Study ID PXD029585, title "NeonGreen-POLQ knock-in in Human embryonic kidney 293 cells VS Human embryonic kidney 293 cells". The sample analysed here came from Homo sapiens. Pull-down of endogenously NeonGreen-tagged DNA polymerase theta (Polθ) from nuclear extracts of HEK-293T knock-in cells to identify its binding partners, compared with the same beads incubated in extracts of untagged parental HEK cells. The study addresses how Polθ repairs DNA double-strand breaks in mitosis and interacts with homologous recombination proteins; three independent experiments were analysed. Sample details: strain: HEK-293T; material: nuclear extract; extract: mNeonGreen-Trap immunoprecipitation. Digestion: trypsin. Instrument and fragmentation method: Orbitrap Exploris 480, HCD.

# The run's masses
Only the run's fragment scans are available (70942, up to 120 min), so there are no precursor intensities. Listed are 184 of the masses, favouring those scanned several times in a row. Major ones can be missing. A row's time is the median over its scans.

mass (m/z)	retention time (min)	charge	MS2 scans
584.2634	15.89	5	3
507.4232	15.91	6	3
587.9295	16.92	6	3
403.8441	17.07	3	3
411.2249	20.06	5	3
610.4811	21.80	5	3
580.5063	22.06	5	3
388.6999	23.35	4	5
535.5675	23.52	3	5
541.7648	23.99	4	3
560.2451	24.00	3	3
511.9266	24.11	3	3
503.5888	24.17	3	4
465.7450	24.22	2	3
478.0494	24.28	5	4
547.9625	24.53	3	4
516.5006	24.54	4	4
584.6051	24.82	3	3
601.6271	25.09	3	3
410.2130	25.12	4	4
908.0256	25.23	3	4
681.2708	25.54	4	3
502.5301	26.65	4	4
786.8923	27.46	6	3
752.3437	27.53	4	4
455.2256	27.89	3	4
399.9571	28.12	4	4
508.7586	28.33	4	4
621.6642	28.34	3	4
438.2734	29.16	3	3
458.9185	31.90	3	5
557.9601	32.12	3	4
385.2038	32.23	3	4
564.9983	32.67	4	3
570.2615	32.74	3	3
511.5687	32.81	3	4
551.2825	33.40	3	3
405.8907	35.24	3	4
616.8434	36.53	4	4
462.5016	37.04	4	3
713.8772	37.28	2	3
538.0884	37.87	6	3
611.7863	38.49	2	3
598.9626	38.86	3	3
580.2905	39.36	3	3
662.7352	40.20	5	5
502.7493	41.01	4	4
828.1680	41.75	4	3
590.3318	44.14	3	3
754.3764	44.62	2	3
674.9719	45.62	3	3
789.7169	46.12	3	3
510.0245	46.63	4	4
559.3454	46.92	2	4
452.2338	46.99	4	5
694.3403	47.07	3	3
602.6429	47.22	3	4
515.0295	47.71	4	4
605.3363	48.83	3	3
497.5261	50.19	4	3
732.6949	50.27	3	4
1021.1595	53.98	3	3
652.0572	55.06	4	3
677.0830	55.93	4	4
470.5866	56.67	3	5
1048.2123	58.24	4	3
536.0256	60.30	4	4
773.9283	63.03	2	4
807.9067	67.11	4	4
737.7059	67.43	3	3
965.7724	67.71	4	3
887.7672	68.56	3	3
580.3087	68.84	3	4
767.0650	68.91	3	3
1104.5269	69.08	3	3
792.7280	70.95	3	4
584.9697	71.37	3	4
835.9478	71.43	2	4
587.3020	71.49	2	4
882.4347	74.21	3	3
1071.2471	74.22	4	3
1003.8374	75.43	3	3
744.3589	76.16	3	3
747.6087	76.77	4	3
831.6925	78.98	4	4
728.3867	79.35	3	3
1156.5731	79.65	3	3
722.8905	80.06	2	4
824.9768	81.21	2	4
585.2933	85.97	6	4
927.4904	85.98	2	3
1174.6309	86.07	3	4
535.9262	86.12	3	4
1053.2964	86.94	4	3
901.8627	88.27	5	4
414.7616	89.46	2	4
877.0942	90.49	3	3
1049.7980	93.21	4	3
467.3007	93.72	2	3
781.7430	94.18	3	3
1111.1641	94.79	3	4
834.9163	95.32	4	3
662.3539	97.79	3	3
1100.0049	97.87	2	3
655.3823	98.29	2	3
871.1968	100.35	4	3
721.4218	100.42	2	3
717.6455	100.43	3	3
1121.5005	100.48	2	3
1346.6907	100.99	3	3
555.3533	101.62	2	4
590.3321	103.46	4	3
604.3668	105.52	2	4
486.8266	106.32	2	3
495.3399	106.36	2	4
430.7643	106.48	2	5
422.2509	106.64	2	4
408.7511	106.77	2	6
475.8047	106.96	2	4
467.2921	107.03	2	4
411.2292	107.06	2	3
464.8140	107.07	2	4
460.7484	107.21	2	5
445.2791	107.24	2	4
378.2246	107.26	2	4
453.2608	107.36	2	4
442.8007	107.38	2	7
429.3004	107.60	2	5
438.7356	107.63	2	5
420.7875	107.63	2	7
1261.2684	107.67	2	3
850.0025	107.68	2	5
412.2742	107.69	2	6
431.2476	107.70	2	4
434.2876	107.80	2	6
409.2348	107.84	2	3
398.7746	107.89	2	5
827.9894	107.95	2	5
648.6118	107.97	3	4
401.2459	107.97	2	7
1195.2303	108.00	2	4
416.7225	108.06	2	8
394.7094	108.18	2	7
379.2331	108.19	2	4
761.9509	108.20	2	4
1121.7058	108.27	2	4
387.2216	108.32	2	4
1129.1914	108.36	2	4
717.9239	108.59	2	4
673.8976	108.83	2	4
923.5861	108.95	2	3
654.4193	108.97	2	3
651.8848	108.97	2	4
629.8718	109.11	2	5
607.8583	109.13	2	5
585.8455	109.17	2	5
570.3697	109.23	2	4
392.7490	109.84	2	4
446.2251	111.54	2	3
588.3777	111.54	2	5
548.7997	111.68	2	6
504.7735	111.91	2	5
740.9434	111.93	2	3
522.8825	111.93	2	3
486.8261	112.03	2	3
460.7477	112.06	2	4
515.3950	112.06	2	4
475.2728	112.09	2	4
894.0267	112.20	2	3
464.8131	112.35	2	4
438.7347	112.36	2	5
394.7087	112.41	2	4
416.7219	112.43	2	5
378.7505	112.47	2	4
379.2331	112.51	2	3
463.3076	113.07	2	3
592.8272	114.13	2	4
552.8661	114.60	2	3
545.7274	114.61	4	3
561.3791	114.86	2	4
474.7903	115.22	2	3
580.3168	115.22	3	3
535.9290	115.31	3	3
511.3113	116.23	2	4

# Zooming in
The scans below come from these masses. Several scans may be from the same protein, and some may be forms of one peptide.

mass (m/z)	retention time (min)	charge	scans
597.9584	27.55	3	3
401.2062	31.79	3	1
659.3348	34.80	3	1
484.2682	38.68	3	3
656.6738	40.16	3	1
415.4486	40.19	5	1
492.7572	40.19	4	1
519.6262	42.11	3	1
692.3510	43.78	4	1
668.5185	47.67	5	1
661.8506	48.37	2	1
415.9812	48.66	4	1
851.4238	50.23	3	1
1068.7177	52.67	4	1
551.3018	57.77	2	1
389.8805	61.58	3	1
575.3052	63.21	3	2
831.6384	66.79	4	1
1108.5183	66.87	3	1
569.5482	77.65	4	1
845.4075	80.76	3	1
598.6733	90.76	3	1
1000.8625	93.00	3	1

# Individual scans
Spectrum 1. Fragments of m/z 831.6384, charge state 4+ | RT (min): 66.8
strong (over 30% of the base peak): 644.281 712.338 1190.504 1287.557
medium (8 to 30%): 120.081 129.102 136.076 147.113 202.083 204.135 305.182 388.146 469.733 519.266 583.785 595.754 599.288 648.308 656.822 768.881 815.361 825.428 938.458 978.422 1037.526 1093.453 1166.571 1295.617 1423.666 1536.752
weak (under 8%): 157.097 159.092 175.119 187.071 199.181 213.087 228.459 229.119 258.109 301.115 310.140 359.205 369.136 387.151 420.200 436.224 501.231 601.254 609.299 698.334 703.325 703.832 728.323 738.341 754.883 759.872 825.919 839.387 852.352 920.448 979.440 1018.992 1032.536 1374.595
Proposed peptide: KDIDHETVVEEQIIGENSPPDYSEYMTGK
Estimated confidence: 99%
Not ruled out: n/a
From: Transcriptional repressor protein YY1 (YY1, P25490)
Interpreted peaks: y1 = 147.113; y2 = 204.135; y3 = 305.182; y4 = 436.224; y5 = 599.288; y6 = 728.323; y7 = 815.361; y8 = 978.422; y9 = 1093.453; y10 = 1190.504; y10++ = 595.754; y11 = 1287.557; y11++ = 644.281; y12 = 1374.595; b5 = 609.299; b6 = 738.341; b7 = 839.387; b7++ = 420.200; b8 = 938.458; b8++ = 469.733; b9 = 1037.526; b9++ = 519.266; b10 = 1166.571; b10++ = 583.785; b11 = 1295.617; b11++ = 648.308; b12 = 1423.666; b12++ = 712.338; b13 = 1536.752; b13++ = 768.881; b14++ = 825.428; b18++ = 1018.992; y1-H2O = 129.102; b8-H2O = 920.448; b12-NH3++ = 703.832; b13-H2O++ = 759.872; internal GE = 187.071; internal NS = 202.083; internal PD = 213.087; internal DI = 229.119; internal EQ = 258.109; internal GEN = 301.115; internal PPD = 310.140; internal EEQ = 387.151; internal GENS = 388.146; immonium Y = 136.076

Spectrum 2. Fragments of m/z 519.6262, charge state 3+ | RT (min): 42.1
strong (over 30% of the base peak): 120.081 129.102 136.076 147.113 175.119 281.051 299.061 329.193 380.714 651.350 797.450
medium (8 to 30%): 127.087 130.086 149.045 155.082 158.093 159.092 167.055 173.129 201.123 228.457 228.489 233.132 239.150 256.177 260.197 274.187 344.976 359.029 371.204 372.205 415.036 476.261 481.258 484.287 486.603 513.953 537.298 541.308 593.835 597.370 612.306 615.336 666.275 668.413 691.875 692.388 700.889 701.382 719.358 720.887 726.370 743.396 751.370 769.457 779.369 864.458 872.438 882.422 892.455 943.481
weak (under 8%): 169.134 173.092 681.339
Proposed peptide: VRDLLAEQRFPGR
Estimated confidence: 99%
Not ruled out: n/a
From: Protein THEM6 (THEM6, Q8WUY1)
Interpreted peaks: y1 = 175.119; y3 = 329.193; y4 = 476.261; y6++ = 380.714; y9++ = 537.298; y10++ = 593.835; y11++ = 651.350; y12+++ = 486.603; b2 = 256.177; b3 = 371.204; b4 = 484.287; b5 = 597.370; b6 = 668.413; b7 = 797.450; b9++ = 541.308; b12++ = 691.875; y1-NH3 = 158.093; y5-NH3 = 615.336; y6-NH3 = 743.396; y7-NH3 = 872.438; y8-NH3 = 943.481; y12-NH3++ = 720.887; b2-NH3 = 239.150; b2-NH3++ = 120.081; a7 = 769.457; parent-NH3+++ = 513.953; internal PG-CO = 127.087; internal PG = 155.082

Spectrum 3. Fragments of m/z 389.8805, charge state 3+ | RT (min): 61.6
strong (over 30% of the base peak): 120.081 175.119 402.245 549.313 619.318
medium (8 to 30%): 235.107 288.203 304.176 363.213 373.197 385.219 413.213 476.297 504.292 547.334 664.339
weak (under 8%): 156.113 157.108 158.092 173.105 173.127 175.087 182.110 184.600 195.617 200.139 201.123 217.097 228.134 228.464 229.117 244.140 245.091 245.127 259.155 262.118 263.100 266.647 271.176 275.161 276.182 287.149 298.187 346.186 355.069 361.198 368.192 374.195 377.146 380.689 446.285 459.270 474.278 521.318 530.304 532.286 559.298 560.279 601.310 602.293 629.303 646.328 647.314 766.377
Proposed peptide: RFSLDFNLR
Estimated confidence: 99%
Not ruled out: n/a
From: Transcriptional repressor protein YY1 (YY1, P25490) (or a close relative)
Interpreted peaks: y1 = 175.119; y2 = 288.203; y3 = 402.245; y4 = 549.313; y4++ = 275.161; y5 = 664.339; b2 = 304.176; b4 = 504.292; b5 = 619.318; y1-H2O = 157.108; y1-NH3 = 158.092; y2-NH3 = 271.176; y3-NH3 = 385.219; y4-NH3 = 532.286; y4-NH3++ = 266.647; y5-H2O = 646.328; y5-NH3 = 647.314; b2-NH3 = 287.149; b3-H2O = 373.197; b5-H2O = 601.310; b5-NH3 = 602.293; a2 = 276.182; a3 = 363.213; a4 = 476.297; internal SL-CO = 173.127; internal NL-CO = 200.139; internal SL = 201.123; internal FS-H2O = 217.097; internal NL = 228.134; internal LD = 229.117; internal FS = 235.107; internal FN = 262.118; internal DF = 263.100; internal DFN = 377.146; immonium F = 120.081

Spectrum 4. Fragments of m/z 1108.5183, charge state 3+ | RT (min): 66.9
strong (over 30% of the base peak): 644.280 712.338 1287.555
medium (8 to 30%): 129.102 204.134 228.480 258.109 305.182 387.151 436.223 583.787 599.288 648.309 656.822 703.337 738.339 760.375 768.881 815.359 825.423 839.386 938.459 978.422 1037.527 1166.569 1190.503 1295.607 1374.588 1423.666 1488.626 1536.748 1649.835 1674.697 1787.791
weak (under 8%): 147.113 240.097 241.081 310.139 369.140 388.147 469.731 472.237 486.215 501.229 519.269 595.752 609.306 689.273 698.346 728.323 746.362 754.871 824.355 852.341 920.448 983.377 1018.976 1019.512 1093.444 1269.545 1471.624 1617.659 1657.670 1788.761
The same neutral mass as scan 1, in a different charge state and at about the same time. Shared peaks include scan 1's y7, y8, y9, y10, y10++, y11, y11++ and y12.
Proposed peptide: KDIDHETVVEEQIIGENSPPDYSEYMTGK
Estimated confidence: 99%
Not ruled out: n/a
From: Transcriptional repressor protein YY1 (YY1, P25490)
Interpreted peaks: y1 = 147.113; y2 = 204.134; y3 = 305.182; y4 = 436.223; y5 = 599.288; y6 = 728.323; y7 = 815.359; y8 = 978.422; y9 = 1093.444; y10 = 1190.503; y10++ = 595.752; y11 = 1287.555; y11++ = 644.280; y12 = 1374.588; y13 = 1488.626; y14 = 1617.659; y15 = 1674.697; y16 = 1787.791; b4 = 472.237; b5 = 609.306; b6 = 738.339; b7 = 839.386; b8 = 938.459; b8++ = 469.731; b9 = 1037.527; b9++ = 519.269; b10 = 1166.569; b10++ = 583.787; b11 = 1295.607; b11++ = 648.309; b12 = 1423.666; b12++ = 712.338; b13 = 1536.748; b13++ = 768.881; b14 = 1649.835; b14++ = 825.423; y1-H2O = 129.102; y11-H2O = 1269.545; y15-NH3 = 1657.670; b8-H2O = 920.448; b9-H2O = 1019.512; b12-H2O++ = 703.337; b13-NH3++ = 760.375; internal EQ-H2O = 240.097; internal EQ = 258.109; internal PPD = 310.139; internal EEQ-H2O = 369.140; internal EEQ = 387.151; internal GENS = 388.147; internal PPDYSE = 689.273

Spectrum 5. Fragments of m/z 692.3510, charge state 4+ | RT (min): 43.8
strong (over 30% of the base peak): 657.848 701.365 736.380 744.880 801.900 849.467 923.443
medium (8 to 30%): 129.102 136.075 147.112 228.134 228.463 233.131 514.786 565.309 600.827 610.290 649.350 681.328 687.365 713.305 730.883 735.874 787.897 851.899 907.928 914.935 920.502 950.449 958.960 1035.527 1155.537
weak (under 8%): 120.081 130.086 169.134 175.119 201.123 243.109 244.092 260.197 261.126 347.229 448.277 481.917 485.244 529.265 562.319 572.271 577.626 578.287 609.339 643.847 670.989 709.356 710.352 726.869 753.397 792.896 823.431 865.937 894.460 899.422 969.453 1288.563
Proposed peptide: GRVLFRPSDTANSSNQDALSSNTSLK picked at isotope +1
Estimated confidence: 99%
Not ruled out: n/a
From: ER membrane protein complex subunit 5 (MMGT1, Q8N4V1)
Interpreted peaks: y1 = 147.112; y2 = 260.197; y3 = 347.229; y4 = 448.277; y5 = 562.319; y6 = 649.350; y7 = 736.380; y8 = 849.467; y9 = 920.502; y10 = 1035.527; b9++ = 514.786; b10++ = 565.309; b11++ = 600.827; b12++ = 657.848; b13++ = 701.365; b14++ = 744.880; b15++ = 801.900; b16++ = 865.937; b16+++ = 577.626; b17++ = 923.443; b18++ = 958.960; y1-H2O = 129.102; y1-NH3 = 130.086; b14-H2O++ = 735.874; b15-H2O++ = 792.896; b17-NH3++ = 914.935; b18-NH3++ = 950.449; internal LS = 201.123; internal NQ = 243.109; internal QD = 244.092; immonium F = 120.081

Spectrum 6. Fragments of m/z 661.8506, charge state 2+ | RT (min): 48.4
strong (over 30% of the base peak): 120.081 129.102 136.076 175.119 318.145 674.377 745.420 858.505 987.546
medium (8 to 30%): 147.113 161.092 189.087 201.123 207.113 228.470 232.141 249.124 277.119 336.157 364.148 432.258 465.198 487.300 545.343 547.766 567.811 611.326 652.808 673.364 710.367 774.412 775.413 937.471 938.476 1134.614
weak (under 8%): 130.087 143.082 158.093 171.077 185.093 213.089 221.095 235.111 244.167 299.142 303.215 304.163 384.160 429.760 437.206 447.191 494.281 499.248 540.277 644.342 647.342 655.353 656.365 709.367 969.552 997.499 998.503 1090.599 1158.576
Proposed peptide: TSFEIAELKER
Estimated confidence: 99%
Not ruled out: n/a
From: YEATS domain-containing protein 4 (YEATS4, O95619)
Interpreted peaks: y1 = 175.119; y2 = 304.163; y3 = 432.258; y4 = 545.343; y5 = 674.377; y6 = 745.420; y7 = 858.505; y7++ = 429.760; y8 = 987.546; y8++ = 494.281; y9 = 1134.614; y9++ = 567.811; y10++ = 611.326; b2 = 189.087; b3 = 336.157; b4 = 465.198; y1-NH3 = 158.093; y5-H2O = 656.365; b2-H2O = 171.077; b3-H2O = 318.145; b4-H2O = 447.191; a2 = 161.092; a4 = 437.206; internal FE-CO = 249.124; internal FE = 277.119; internal SFE = 364.148; immonium F = 120.081

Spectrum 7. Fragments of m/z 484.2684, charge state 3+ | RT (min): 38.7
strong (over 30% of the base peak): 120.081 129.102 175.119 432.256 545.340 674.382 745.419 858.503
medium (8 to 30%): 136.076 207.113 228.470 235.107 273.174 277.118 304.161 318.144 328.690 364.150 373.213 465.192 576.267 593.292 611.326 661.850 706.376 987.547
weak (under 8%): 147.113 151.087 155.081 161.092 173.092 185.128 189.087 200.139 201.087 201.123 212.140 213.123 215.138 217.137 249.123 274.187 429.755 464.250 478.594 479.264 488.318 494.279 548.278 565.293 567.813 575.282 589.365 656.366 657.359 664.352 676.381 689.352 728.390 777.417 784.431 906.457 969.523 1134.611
Against scan 6, this peptide measures about 128.10 Da heavier. The peaks in common include that scan's y6, y7, y7++, y8, y8++, y9, y9++ and y10++. Shifted by that mass: that scan's b3 to 464.250 (b4 here), b4 to 593.292 (b5 here).
Proposed peptide: KTSFEIAELKER
Estimated confidence: 99%
Not ruled out: n/a
From: YEATS domain-containing protein 4 (YEATS4, O95619)
Interpreted peaks: y1 = 175.119; y2 = 304.161; y3 = 432.256; y4 = 545.340; y4++ = 273.174; y5 = 674.382; y6 = 745.419; y6++ = 373.213; y7 = 858.503; y7++ = 429.755; y8 = 987.547; y8++ = 494.279; y9 = 1134.611; y9++ = 567.813; y10++ = 611.326; y11++ = 661.850; b4 = 464.250; b5 = 593.292; b6 = 706.376; b7 = 777.417; b8 = 906.457; y5-H2O = 656.366; y5-NH3 = 657.359; y5-H2O++ = 328.690; y6-NH3 = 728.390; b2-H2O = 212.140; b2-NH3 = 213.123; b5-H2O = 575.282; b5-NH3 = 576.267; b6-NH3 = 689.352; a5 = 565.293; parent-NH3+++ = 478.594; internal TS-CO = 161.092; internal AE-CO = 173.092; internal IA = 185.128; internal TS = 189.087; internal AE = 201.087; internal SF-CO = 207.113; internal SF = 235.107; internal FE-CO = 249.123; internal FE = 277.118; internal SFE = 364.150; immonium F = 120.081

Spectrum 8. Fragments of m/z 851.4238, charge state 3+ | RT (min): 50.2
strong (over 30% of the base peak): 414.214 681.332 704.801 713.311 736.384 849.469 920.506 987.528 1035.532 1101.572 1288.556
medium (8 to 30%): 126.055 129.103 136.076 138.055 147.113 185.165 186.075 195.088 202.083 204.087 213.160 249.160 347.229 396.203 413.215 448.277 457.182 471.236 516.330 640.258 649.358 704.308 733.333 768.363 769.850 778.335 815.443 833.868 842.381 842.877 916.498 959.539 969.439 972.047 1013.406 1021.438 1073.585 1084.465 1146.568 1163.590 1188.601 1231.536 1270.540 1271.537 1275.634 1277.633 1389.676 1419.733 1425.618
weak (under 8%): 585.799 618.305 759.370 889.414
Proposed peptide: VLFRPSDTANSSNQDALSSNTSLK
Estimated confidence: 99%
Not ruled out: n/a
From: ER membrane protein complex subunit 5 (MMGT1, Q8N4V1)
Interpreted peaks: y1 = 147.113; y3 = 347.229; y4 = 448.277; y6 = 649.358; y7 = 736.384; y8 = 849.469; y9 = 920.506; y10 = 1035.532; y11 = 1163.590; y12 = 1277.633; b2 = 213.160; b4 = 516.330; b7 = 815.443; b8 = 916.498; b9 = 987.528; b10 = 1101.572; b11 = 1188.601; b12 = 1275.634; b13 = 1389.676; b14++ = 759.370; y1-H2O = 129.103; y11-NH3 = 1146.568; b11-H2O++ = 585.799; a2 = 185.165

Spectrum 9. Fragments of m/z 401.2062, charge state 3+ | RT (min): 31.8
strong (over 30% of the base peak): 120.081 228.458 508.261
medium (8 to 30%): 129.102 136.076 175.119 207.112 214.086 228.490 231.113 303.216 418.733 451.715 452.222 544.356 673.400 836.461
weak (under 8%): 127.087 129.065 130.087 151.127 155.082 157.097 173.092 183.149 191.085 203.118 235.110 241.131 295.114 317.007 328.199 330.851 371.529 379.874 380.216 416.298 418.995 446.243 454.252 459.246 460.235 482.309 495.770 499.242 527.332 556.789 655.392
Proposed peptide: FM(ox)AYEQIKR
Estimated confidence: 99%
Not ruled out: n/a
From: Mitochondrial adenyl nucleotide antiporter SLC25A25 (SLC25A25, Q6KCM7) (or a close relative)
Interpreted peaks: y1 = 175.119; y2 = 303.216; y3 = 416.298; y4 = 544.356; y5 = 673.400; y6 = 836.461; y6++ = 418.733; y7++ = 454.252; b2 = 295.114; y4-NH3 = 527.332; y5-H2O = 655.392; y5-H2O++ = 328.199; b2-CH4SO = 231.113; parent-CH4SO+++ = 379.874; internal AY-CO = 207.112; internal AY = 235.110; immonium F = 120.081; immonium Y = 136.076

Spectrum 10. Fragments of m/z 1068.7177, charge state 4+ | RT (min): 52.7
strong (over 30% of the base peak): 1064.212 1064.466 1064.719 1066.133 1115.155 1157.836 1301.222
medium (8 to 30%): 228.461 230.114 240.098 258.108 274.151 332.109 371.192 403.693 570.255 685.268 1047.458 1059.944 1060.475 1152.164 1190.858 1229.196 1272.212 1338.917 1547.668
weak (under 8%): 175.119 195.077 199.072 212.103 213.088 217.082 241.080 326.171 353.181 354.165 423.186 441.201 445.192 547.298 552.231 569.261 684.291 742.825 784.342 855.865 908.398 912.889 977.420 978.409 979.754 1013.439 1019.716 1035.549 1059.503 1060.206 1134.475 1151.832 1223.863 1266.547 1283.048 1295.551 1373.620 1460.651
Proposed peptide: QEISEDVQFGTTSERPAENAEENPESEEGFESGDRSER
Estimated confidence: 99%
Not ruled out: n/a
From: Zinc finger protein 436 (ZNF436, Q9C0F3)
Interpreted peaks: y1 = 175.119; y4 = 547.298; y4++ = 274.151; y7++ = 403.693; y10++ = 570.255; y13++ = 742.825; y15++ = 855.865; y16++ = 912.889; y17++ = 977.420; y20++ = 1134.475; y23++ = 1283.048; y26+++ = 979.754; y27+++ = 1013.439; y29+++ = 1066.133; y30+++ = 1115.155; y31+++ = 1157.836; y32+++ = 1190.858; y33+++ = 1229.196; y34+++ = 1272.212; y35+++ = 1301.222; y36+++ = 1338.917; b2 = 258.108; b3 = 371.192; b2-H2O = 240.098; b2-NH3 = 241.080; b3-H2O = 353.181; b3-NH3 = 354.165; b4-NH3 = 441.201; b5-H2O = 569.261; b6-H2O = 684.291; b6-NH3 = 685.268; b7-NH3 = 784.342; a2 = 230.114; parent-H2O++++ = 1064.212; parent-NH3++++ = 1064.466; internal SE-H2O = 199.072; internal NP = 212.103; internal SE = 217.082; internal SED = 332.109; internal ISED = 445.192; parent-NH3++++ 13C = 1064.719

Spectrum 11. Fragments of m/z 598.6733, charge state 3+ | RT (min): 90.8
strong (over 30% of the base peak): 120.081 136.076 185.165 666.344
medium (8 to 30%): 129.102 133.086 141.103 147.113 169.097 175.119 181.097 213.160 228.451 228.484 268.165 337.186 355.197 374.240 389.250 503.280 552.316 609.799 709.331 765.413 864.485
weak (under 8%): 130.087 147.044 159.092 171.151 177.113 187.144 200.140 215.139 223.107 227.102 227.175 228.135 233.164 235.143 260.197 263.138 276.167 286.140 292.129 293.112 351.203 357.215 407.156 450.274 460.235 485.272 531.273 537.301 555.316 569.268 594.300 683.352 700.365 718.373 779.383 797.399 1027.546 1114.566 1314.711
Proposed peptide: VIPAVSISYVVYENLK
Estimated confidence: 99%
Not ruled out: n/a
From: Mitochondrial adenyl nucleotide antiporter SLC25A25 (SLC25A25, Q6KCM7)
Interpreted peaks: y1 = 147.113; y2 = 260.197; y3 = 374.240; y4 = 503.280; y5 = 666.344; y6 = 765.413; y7 = 864.485; y8 = 1027.546; b2 = 213.160; y1-H2O = 129.102; y1-NH3 = 130.087; y3-NH3 = 357.215; y4-H2O = 485.272; a2 = 185.165; internal PA-CO = 141.103; internal PA = 169.097; internal NL-CO = 200.140; internal NL = 228.135; internal YV-CO = 235.143; internal YV = 263.138; internal PAV = 268.165; internal YE = 293.112; internal PAVS = 355.197; internal YEN = 407.156; internal PAVSIS = 555.316; immonium Y = 136.076

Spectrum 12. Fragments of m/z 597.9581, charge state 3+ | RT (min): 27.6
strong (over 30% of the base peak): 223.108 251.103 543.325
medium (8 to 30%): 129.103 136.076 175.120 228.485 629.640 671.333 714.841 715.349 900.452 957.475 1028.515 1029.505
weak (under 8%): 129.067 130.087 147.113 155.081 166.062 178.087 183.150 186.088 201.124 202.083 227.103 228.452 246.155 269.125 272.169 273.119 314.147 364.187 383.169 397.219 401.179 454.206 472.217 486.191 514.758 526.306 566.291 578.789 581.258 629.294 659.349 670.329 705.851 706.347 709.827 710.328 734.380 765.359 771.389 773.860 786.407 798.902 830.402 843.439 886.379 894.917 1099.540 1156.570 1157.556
Proposed peptide: SYLSGGAGAAGGGGADPGNKK
Estimated confidence: 99%
Not ruled out: n/a
From: Transcriptional repressor protein YY1 (YY1, P25490)
Interpreted peaks: y1 = 147.113; y5 = 543.325; y5++ = 272.169; y8 = 786.407; y9 = 843.439; y10 = 900.452; y11 = 957.475; y12 = 1028.515; y12++ = 514.758; y13 = 1099.540; y14 = 1156.570; y14++ = 578.789; y17++ = 671.333; y18++ = 714.841; y19++ = 771.389; b2 = 251.103; b3 = 364.187; y1-H2O = 129.103; y1-NH3 = 130.087; y5-NH3 = 526.306; y18-H2O++ = 705.851; a2 = 223.108; internal GA = 129.067; internal PG = 155.081; internal GGA = 186.088; internal LS = 201.124; internal SGG = 202.083; internal PGN = 269.125; internal SGGA = 273.119; internal PGNK = 397.219; immonium Y = 136.076; y18-H2O++ 13C = 706.347; y18++ 13C = 715.349

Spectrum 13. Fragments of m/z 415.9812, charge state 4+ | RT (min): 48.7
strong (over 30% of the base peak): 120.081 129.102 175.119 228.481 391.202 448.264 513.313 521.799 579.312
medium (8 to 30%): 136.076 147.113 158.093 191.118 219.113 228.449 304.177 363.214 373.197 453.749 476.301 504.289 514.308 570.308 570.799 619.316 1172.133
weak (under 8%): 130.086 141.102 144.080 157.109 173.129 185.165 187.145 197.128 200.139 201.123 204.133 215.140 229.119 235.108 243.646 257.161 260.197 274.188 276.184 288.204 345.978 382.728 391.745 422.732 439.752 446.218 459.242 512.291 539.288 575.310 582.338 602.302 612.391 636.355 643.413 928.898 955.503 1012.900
Compared with scan 3, this peptide measures about 493.28 Da heavier. Shared peaks include scan 3's b2, b4, b5 and y1. Moved by the same mass, divided by the ion's charge: scan 3's y4++ to 521.799 (y8++ here).
Proposed peptide: RFSLDFNLRTHVR
Estimated confidence: 99%
Not ruled out: n/a
From: Transcriptional repressor protein YY1 (YY1, P25490) (or a close relative)
Interpreted peaks: y1 = 175.119; y2 = 274.188; y4 = 512.291; y7++ = 448.264; y8++ = 521.799; y9++ = 579.312; b2 = 304.177; b3 = 391.202; b4 = 504.289; b5 = 619.316; b9++ = 575.310; y1-H2O = 157.109; y1-NH3 = 158.093; y2-NH3 = 257.161; y6-NH3++ = 382.728; y7-NH3++ = 439.752; y9-H2O++ = 570.308; y9-NH3++ = 570.799; b2-NH3++ = 144.080; b3-H2O = 373.197; b4-H2O++ = 243.646; b5-NH3 = 602.302; a2 = 276.184; a3 = 363.214; a4 = 476.301; internal SL-CO = 173.129; internal SL = 201.123; internal LD = 229.119; internal FS = 235.108; immonium F = 120.081

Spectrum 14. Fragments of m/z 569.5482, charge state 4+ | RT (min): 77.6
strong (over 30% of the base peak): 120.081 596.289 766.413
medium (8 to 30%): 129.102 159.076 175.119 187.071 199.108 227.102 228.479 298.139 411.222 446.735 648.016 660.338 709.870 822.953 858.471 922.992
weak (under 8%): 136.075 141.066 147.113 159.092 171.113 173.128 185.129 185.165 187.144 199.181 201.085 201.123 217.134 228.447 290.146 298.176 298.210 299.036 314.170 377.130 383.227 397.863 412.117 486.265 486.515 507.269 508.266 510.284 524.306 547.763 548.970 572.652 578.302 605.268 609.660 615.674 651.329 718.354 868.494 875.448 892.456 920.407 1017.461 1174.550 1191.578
Proposed peptide: DAFPEAIIVKPSDIFGREDR
Estimated confidence: 99%
Not ruled out: n/a
From: NADH dehydrogenase [ubiquinone] 1 alpha subcomplex subunit 9, mitochondrial (NDUFA9, Q16795)
Interpreted peaks: y1 = 175.119; y2 = 290.146; y7 = 892.456; y7++ = 446.735; y9++ = 547.763; y10 = 1191.578; y10++ = 596.289; y10+++ = 397.863; y11++ = 660.338; y12++ = 709.870; y13++ = 766.413; y14++ = 822.953; y14+++ = 548.970; y15++ = 858.471; y15+++ = 572.652; y16++ = 922.992; y16+++ = 615.674; y17+++ = 648.016; y17++++ = 486.265; b2 = 187.071; y10-NH3 = 1174.550; y11-H2O++ = 651.329; a2 = 159.076; internal AI = 185.129; internal PE-CO = 199.108; internal EA = 201.085; internal PE = 227.102; internal PEA = 298.139; internal AII = 298.210; internal EAI = 314.170; internal PEAI = 411.222; internal PEAII = 524.306; immonium F = 120.081; y17++++ 13C = 486.515

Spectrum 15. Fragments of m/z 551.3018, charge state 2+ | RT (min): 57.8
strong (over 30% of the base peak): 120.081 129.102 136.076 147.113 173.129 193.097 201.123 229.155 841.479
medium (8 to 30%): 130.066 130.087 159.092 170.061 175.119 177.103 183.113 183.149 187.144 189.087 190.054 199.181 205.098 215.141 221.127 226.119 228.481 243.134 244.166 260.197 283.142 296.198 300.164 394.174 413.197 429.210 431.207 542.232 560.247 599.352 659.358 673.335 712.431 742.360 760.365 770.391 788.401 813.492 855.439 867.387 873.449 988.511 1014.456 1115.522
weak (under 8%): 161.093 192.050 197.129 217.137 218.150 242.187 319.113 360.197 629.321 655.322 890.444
Proposed peptide: ISIEGNKMPL
Estimated confidence: 99%
Not ruled out: n/a
From: Protein IWS1 homolog (IWS1, Q96ST2)
Interpreted peaks: y2 = 229.155; y3 = 360.197; y6 = 659.358; y7 = 788.401; y9 = 988.511; b2 = 201.123; b8 = 873.449; y7-H2O = 770.391; b2-H2O = 183.113; b3-H2O = 296.198; b8-H2O = 855.439; a2 = 173.129; internal EGNK = 429.210; internal GNKM = 431.207

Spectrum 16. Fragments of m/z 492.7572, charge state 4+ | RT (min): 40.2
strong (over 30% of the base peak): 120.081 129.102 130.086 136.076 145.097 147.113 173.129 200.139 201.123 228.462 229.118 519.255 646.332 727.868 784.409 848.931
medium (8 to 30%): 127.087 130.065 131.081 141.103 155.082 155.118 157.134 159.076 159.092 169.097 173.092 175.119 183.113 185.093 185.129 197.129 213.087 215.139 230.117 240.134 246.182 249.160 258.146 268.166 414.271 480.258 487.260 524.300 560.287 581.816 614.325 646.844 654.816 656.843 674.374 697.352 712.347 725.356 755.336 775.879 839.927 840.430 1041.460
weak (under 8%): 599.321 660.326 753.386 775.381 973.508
Proposed peptide: ATVELYEDRKEGYPAVK
Estimated confidence: 99%
Not ruled out: n/a
From: [Pyruvate dehydrogenase (acetyl-transferring)] kinase isozyme 3, mitochondrial (PDK3, Q15120)
Interpreted peaks: y1 = 147.113; y2 = 246.182; y4 = 414.271; y9++ = 524.300; y10++ = 581.816; y11++ = 646.332; y12++ = 727.868; y13++ = 784.409; y14++ = 848.931; y15+++ = 599.321; b2 = 173.092; y1-H2O = 129.102; y1-NH3 = 130.086; y14-H2O++ = 839.927; y14-NH3++ = 840.430; b2-H2O = 155.082; a2 = 145.097; internal PAV = 268.166; immonium Y = 136.076

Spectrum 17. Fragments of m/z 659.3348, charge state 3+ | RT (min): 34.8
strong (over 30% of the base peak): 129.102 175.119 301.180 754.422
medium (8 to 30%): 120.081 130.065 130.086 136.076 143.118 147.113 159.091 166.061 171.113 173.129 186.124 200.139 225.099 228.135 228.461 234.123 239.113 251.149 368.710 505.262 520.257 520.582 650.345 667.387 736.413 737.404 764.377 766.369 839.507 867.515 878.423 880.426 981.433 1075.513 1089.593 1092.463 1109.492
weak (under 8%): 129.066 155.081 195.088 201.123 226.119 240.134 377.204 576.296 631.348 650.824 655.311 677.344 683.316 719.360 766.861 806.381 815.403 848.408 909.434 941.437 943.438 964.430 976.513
Proposed peptide: QRPLTASLQCNSTAQTEK
Estimated confidence: 99%
Not ruled out: n/a
From: CGG triplet repeat-binding protein 1 (CGGBP1, Q9UFW8)
Interpreted peaks: y1 = 147.113; y3 = 377.204; y4 = 505.262; y5 = 576.296; y6 = 677.344; y7 = 764.377; y8 = 878.423; y9 = 981.433; y10 = 1109.492; y12++ = 655.311; b6 = 667.387; b7 = 754.422; y1-H2O = 129.102; y1-NH3 = 130.086; y10-NH3 = 1092.463; b7-H2O = 736.413; b7-H2O++ = 368.710

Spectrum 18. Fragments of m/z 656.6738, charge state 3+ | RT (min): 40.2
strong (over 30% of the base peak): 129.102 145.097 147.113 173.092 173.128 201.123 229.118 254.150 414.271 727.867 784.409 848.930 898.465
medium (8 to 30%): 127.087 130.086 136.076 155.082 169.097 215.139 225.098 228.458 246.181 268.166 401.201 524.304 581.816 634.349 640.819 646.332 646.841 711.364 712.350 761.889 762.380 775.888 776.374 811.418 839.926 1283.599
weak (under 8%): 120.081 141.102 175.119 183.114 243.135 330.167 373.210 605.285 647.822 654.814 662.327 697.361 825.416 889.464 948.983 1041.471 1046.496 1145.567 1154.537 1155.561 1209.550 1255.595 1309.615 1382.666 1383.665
The same neutral mass as scan 16, in a different charge state and at about the same time. The peaks in common include that scan's y2, y4, y9++, y10++, y11++, y12++, y13++ and y14++.
Proposed peptide: ATVELYEDRKEGYPAVK
Estimated confidence: 99%
Not ruled out: n/a
From: [Pyruvate dehydrogenase (acetyl-transferring)] kinase isozyme 3, mitochondrial (PDK3, Q15120)
Interpreted peaks: y1 = 147.113; y2 = 246.181; y4 = 414.271; y6 = 634.349; y9++ = 524.304; y10++ = 581.816; y11++ = 646.332; y12++ = 727.867; y13++ = 784.409; y14++ = 848.930; y15++ = 898.465; y16++ = 948.983; b2 = 173.092; b4 = 401.201; y1-H2O = 129.102; y1-NH3 = 130.086; y13-NH3++ = 775.888; y14-H2O++ = 839.926; y15-H2O++ = 889.464; b2-H2O = 155.082; b3-H2O = 254.150; a2 = 145.097; a4 = 373.210; internal PA-CO = 141.102; internal PA = 169.097; internal TV-CO = 173.128; internal TV-H2O = 183.114; internal TV = 201.123; internal EL-CO = 215.139; internal VE = 229.118; internal EL = 243.135; internal PAV = 268.166; internal TVE = 330.167; immonium Y = 136.076

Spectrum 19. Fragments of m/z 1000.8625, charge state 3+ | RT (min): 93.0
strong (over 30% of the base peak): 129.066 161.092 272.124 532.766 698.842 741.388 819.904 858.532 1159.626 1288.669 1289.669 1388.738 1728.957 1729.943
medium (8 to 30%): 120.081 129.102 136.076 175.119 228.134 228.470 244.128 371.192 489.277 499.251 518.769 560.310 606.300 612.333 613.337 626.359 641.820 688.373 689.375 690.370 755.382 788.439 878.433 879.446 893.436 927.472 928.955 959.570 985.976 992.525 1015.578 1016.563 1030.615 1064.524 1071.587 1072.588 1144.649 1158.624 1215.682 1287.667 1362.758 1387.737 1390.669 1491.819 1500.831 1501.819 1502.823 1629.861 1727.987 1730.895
Proposed peptide: DRQILDWHFANLEFANATPLSTLSLK
Estimated confidence: 99%
Not ruled out: n/a
From: Lysine-specific histone demethylase 1A (KDM1A, O60341)
Interpreted peaks: y8 = 858.532; y9 = 959.570; y10 = 1030.615; y11 = 1144.649; y12 = 1215.682; y13 = 1362.758; y14 = 1491.819; b5 = 626.359; b6 = 741.388; b6++ = 371.192; b7 = 927.472; b8 = 1064.524; b8++ = 532.766; b9++ = 606.300; b10++ = 641.820; b11++ = 698.842; b12++ = 755.382; b13++ = 819.904; b14++ = 893.436; b15++ = 928.955; b16++ = 985.976; y1-H2O = 129.102; immonium F = 120.081

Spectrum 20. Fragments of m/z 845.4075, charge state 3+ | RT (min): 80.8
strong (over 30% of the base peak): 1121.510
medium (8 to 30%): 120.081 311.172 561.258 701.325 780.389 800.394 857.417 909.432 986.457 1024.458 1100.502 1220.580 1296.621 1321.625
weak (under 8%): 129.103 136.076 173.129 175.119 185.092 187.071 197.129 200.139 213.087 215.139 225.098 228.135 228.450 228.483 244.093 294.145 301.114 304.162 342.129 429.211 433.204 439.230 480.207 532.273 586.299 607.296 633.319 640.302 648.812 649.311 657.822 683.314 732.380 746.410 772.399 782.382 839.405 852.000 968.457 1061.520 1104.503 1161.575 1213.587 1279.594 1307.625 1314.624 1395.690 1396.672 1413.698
Proposed peptide: HSTIFDVGENLTVPDEFTVEER
Estimated confidence: 99%
Not ruled out: n/a
From: Mitochondrial adenyl nucleotide antiporter SLC25A25 (SLC25A25, Q6KCM7)
Interpreted peaks: y1 = 175.119; y2 = 304.162; y3 = 433.204; y4 = 532.273; y5 = 633.319; y6 = 780.389; y7 = 909.432; y8 = 1024.458; y9 = 1121.510; y9++ = 561.258; y10 = 1220.580; y11 = 1321.625; y14++ = 839.405; b2 = 225.098; b4 = 439.230; b5 = 586.299; b6 = 701.325; b7 = 800.394; b8 = 857.417; b8++ = 429.211; b9 = 986.457; b10 = 1100.502; b11 = 1213.587; b11++ = 607.296; b12 = 1314.624; b12++ = 657.822; b13 = 1413.698; b6-H2O = 683.314; b7-H2O = 782.382; b12-H2O = 1296.621; b12-H2O++ = 648.812; b12-NH3++ = 649.311; b13-H2O = 1395.690; b13-NH3 = 1396.672; a7 = 772.399; internal PD-CO = 185.092; internal GE = 187.071; internal VP = 197.129; internal NL-CO = 200.139; internal PD = 213.087; internal TI = 215.139; internal NL = 228.135; internal EN = 244.093; internal GEN = 301.114; internal PDE = 342.129; immonium F = 120.081

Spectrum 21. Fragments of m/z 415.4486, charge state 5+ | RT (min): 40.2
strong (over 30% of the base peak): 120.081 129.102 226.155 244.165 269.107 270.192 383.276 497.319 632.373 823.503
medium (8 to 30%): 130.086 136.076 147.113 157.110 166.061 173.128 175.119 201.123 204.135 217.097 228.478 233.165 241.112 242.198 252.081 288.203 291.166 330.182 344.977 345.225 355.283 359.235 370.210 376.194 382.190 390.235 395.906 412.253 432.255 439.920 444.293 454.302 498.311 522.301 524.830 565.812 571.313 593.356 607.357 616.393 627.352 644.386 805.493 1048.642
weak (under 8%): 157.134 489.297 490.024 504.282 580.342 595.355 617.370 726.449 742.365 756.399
Proposed peptide: RILNFLMHPKPSGKPLPK
Estimated confidence: 99%
Not ruled out: n/a
From: Protein DEK (DEK, P35659)
Interpreted peaks: y1 = 147.113; y2 = 244.165; y4 = 454.302; y7 = 726.449; y8 = 823.503; y8++ = 412.253; y10 = 1048.642; y10++ = 524.830; y11++ = 593.356; y11+++ = 395.906; b2 = 270.192; b3 = 383.276; b4 = 497.319; b5 = 644.386; y1-H2O = 129.102; y1-NH3 = 130.086; y2-H2O = 226.155; y8-H2O = 805.493; b8-H2O++ = 504.282; a2 = 242.198; a3 = 355.283; a5 = 616.393; internal MH-CO = 241.112; internal MH = 269.107; internal KPSG = 370.210; internal LMH = 382.190; internal PSGKPL = 580.342; internal PKPSGK = 595.355; immonium F = 120.081

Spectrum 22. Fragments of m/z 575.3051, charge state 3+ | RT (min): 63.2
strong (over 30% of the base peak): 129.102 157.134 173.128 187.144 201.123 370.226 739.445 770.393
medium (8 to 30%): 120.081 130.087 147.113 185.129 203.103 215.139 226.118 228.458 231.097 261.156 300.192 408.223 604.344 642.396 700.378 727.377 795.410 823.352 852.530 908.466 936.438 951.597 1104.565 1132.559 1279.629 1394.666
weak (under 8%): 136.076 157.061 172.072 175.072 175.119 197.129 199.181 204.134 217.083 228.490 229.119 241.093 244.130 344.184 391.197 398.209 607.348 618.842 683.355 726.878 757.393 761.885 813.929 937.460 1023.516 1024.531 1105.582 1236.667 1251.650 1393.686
Proposed peptide: ALSSESFERLPVFNK
Estimated confidence: 99%
Not ruled out: n/a
From: [Pyruvate dehydrogenase (acetyl-transferring)] kinase isozyme 3, mitochondrial (PDK3, Q15120)
Interpreted peaks: y1 = 147.113; y2 = 261.156; y3 = 408.223; y5 = 604.344; y10 = 1236.667; y10++ = 618.842; y11++ = 683.355; y12++ = 726.878; y13++ = 770.393; b2 = 185.129; y1-H2O = 129.102; y1-NH3 = 130.087; y2-NH3 = 244.130; y3-NH3 = 391.197; y13-NH3++ = 761.885; a2 = 157.134; immonium F = 120.081; y12++ 13C = 727.377

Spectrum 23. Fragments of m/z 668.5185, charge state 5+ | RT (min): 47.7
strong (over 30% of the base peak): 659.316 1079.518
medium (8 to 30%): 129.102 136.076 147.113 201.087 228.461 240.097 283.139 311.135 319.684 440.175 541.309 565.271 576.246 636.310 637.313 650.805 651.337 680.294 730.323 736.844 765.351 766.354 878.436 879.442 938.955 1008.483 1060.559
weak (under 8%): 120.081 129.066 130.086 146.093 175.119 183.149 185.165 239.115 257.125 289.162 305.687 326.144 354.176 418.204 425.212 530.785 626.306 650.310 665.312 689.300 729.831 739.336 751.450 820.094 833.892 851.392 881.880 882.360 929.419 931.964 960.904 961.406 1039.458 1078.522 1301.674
Proposed peptide: REEDGHTHQWTVYVKPYRNEDMSAYVK
Estimated confidence: 60%
Not ruled out: anything else (40%)
From: YEATS domain-containing protein 4 (YEATS4, O95619), if the peptide is right
Interpreted peaks: y1 = 147.113; y12++ = 736.844; y15++ = 931.964; b11++ = 689.300; y1-H2O = 129.102; y1-NH3 = 130.086; y9-NH3 = 1039.458; b11-H2O++ = 680.294; b12-H2O++ = 729.831; b12-NH3++ = 730.323; immonium Y = 136.076
Probable co-eluting peptide: QQAELEAFENR/2 at m/z 667.82, with y1 = 175.119; b2 = 257.125; y2 = 289.162; y3 = 418.204; y4 = 565.271; y5 = 636.310; y6 = 765.351; y7 = 878.436; y9 = 1078.522

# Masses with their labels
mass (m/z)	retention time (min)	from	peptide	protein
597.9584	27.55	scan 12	SYLSGGAGAAGGGGADPGNKK	YY1
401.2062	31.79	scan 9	FM(ox)AYEQIKR	SLC25A25 (or a close relative)
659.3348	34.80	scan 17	QRPLTASLQCNSTAQTEK	CGGBP1
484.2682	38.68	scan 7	KTSFEIAELKER	YEATS4
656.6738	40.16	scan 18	ATVELYEDRKEGYPAVK	PDK3
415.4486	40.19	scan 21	RILNFLMHPKPSGKPLPK	DEK
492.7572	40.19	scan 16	ATVELYEDRKEGYPAVK	PDK3
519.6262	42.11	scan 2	VRDLLAEQRFPGR	THEM6
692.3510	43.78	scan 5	GRVLFRPSDTANSSNQDALSSNTSLK picked at isotope +1	MMGT1
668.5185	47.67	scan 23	REEDGHTHQWTVYVKPYRNEDMSAYVK (uncertain)	YEATS4, if the peptide is right
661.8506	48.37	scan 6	TSFEIAELKER	YEATS4
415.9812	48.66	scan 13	RFSLDFNLRTHVR	YY1 (or a close relative)
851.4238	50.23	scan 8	VLFRPSDTANSSNQDALSSNTSLK	MMGT1
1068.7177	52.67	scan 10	QEISEDVQFGTTSERPAENAEENPESEEGFESGDRSER	ZNF436
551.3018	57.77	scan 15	ISIEGNKMPL	IWS1
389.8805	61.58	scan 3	RFSLDFNLR	YY1 (or a close relative)
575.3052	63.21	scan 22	ALSSESFERLPVFNK	PDK3
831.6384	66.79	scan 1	KDIDHETVVEEQIIGENSPPDYSEYMTGK	YY1
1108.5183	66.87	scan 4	KDIDHETVVEEQIIGENSPPDYSEYMTGK	YY1
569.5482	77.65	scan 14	DAFPEAIIVKPSDIFGREDR	NDUFA9
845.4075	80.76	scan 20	HSTIFDVGENLTVPDEFTVEER	SLC25A25
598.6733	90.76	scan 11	VIPAVSISYVVYENLK	SLC25A25
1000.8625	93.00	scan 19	DRQILDWHFANLEFANATPLSTLSLK	KDM1A

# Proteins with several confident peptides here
- Scans 1, 3, 4, 12 and 13: 4 peptides of Transcriptional repressor protein YY1 (YY1, P25490). These scans cover residues 184-204, 230-258 and 363-375 of its 414 residues. 2 of the peptides could also come from a close relative.
- Scans 5 and 8: 2 peptides of ER membrane protein complex subunit 5 (MMGT1, Q8N4V1). These scans cover residues 97-122 of its 131 residues.
- Scans 6 and 7: 2 peptides of YEATS domain-containing protein 4 (YEATS4, O95619). These scans cover residues 189-200 of its 227 residues. Scan 23 may belong here too.
- Scans 9, 11 and 20: 3 peptides of Mitochondrial adenyl nucleotide antiporter SLC25A25 (SLC25A25, Q6KCM7). These scans cover residues 160-181, 261-269 and 446-461 of its 469 residues. 1 of the peptides could also come from a close relative.
- Scans 16, 18 and 22: 2 peptides of [Pyruvate dehydrogenase (acetyl-transferring)] kinase isozyme 3, mitochondrial (PDK3, Q15120). These scans cover residues 255-271 and 360-374 of its 406 residues.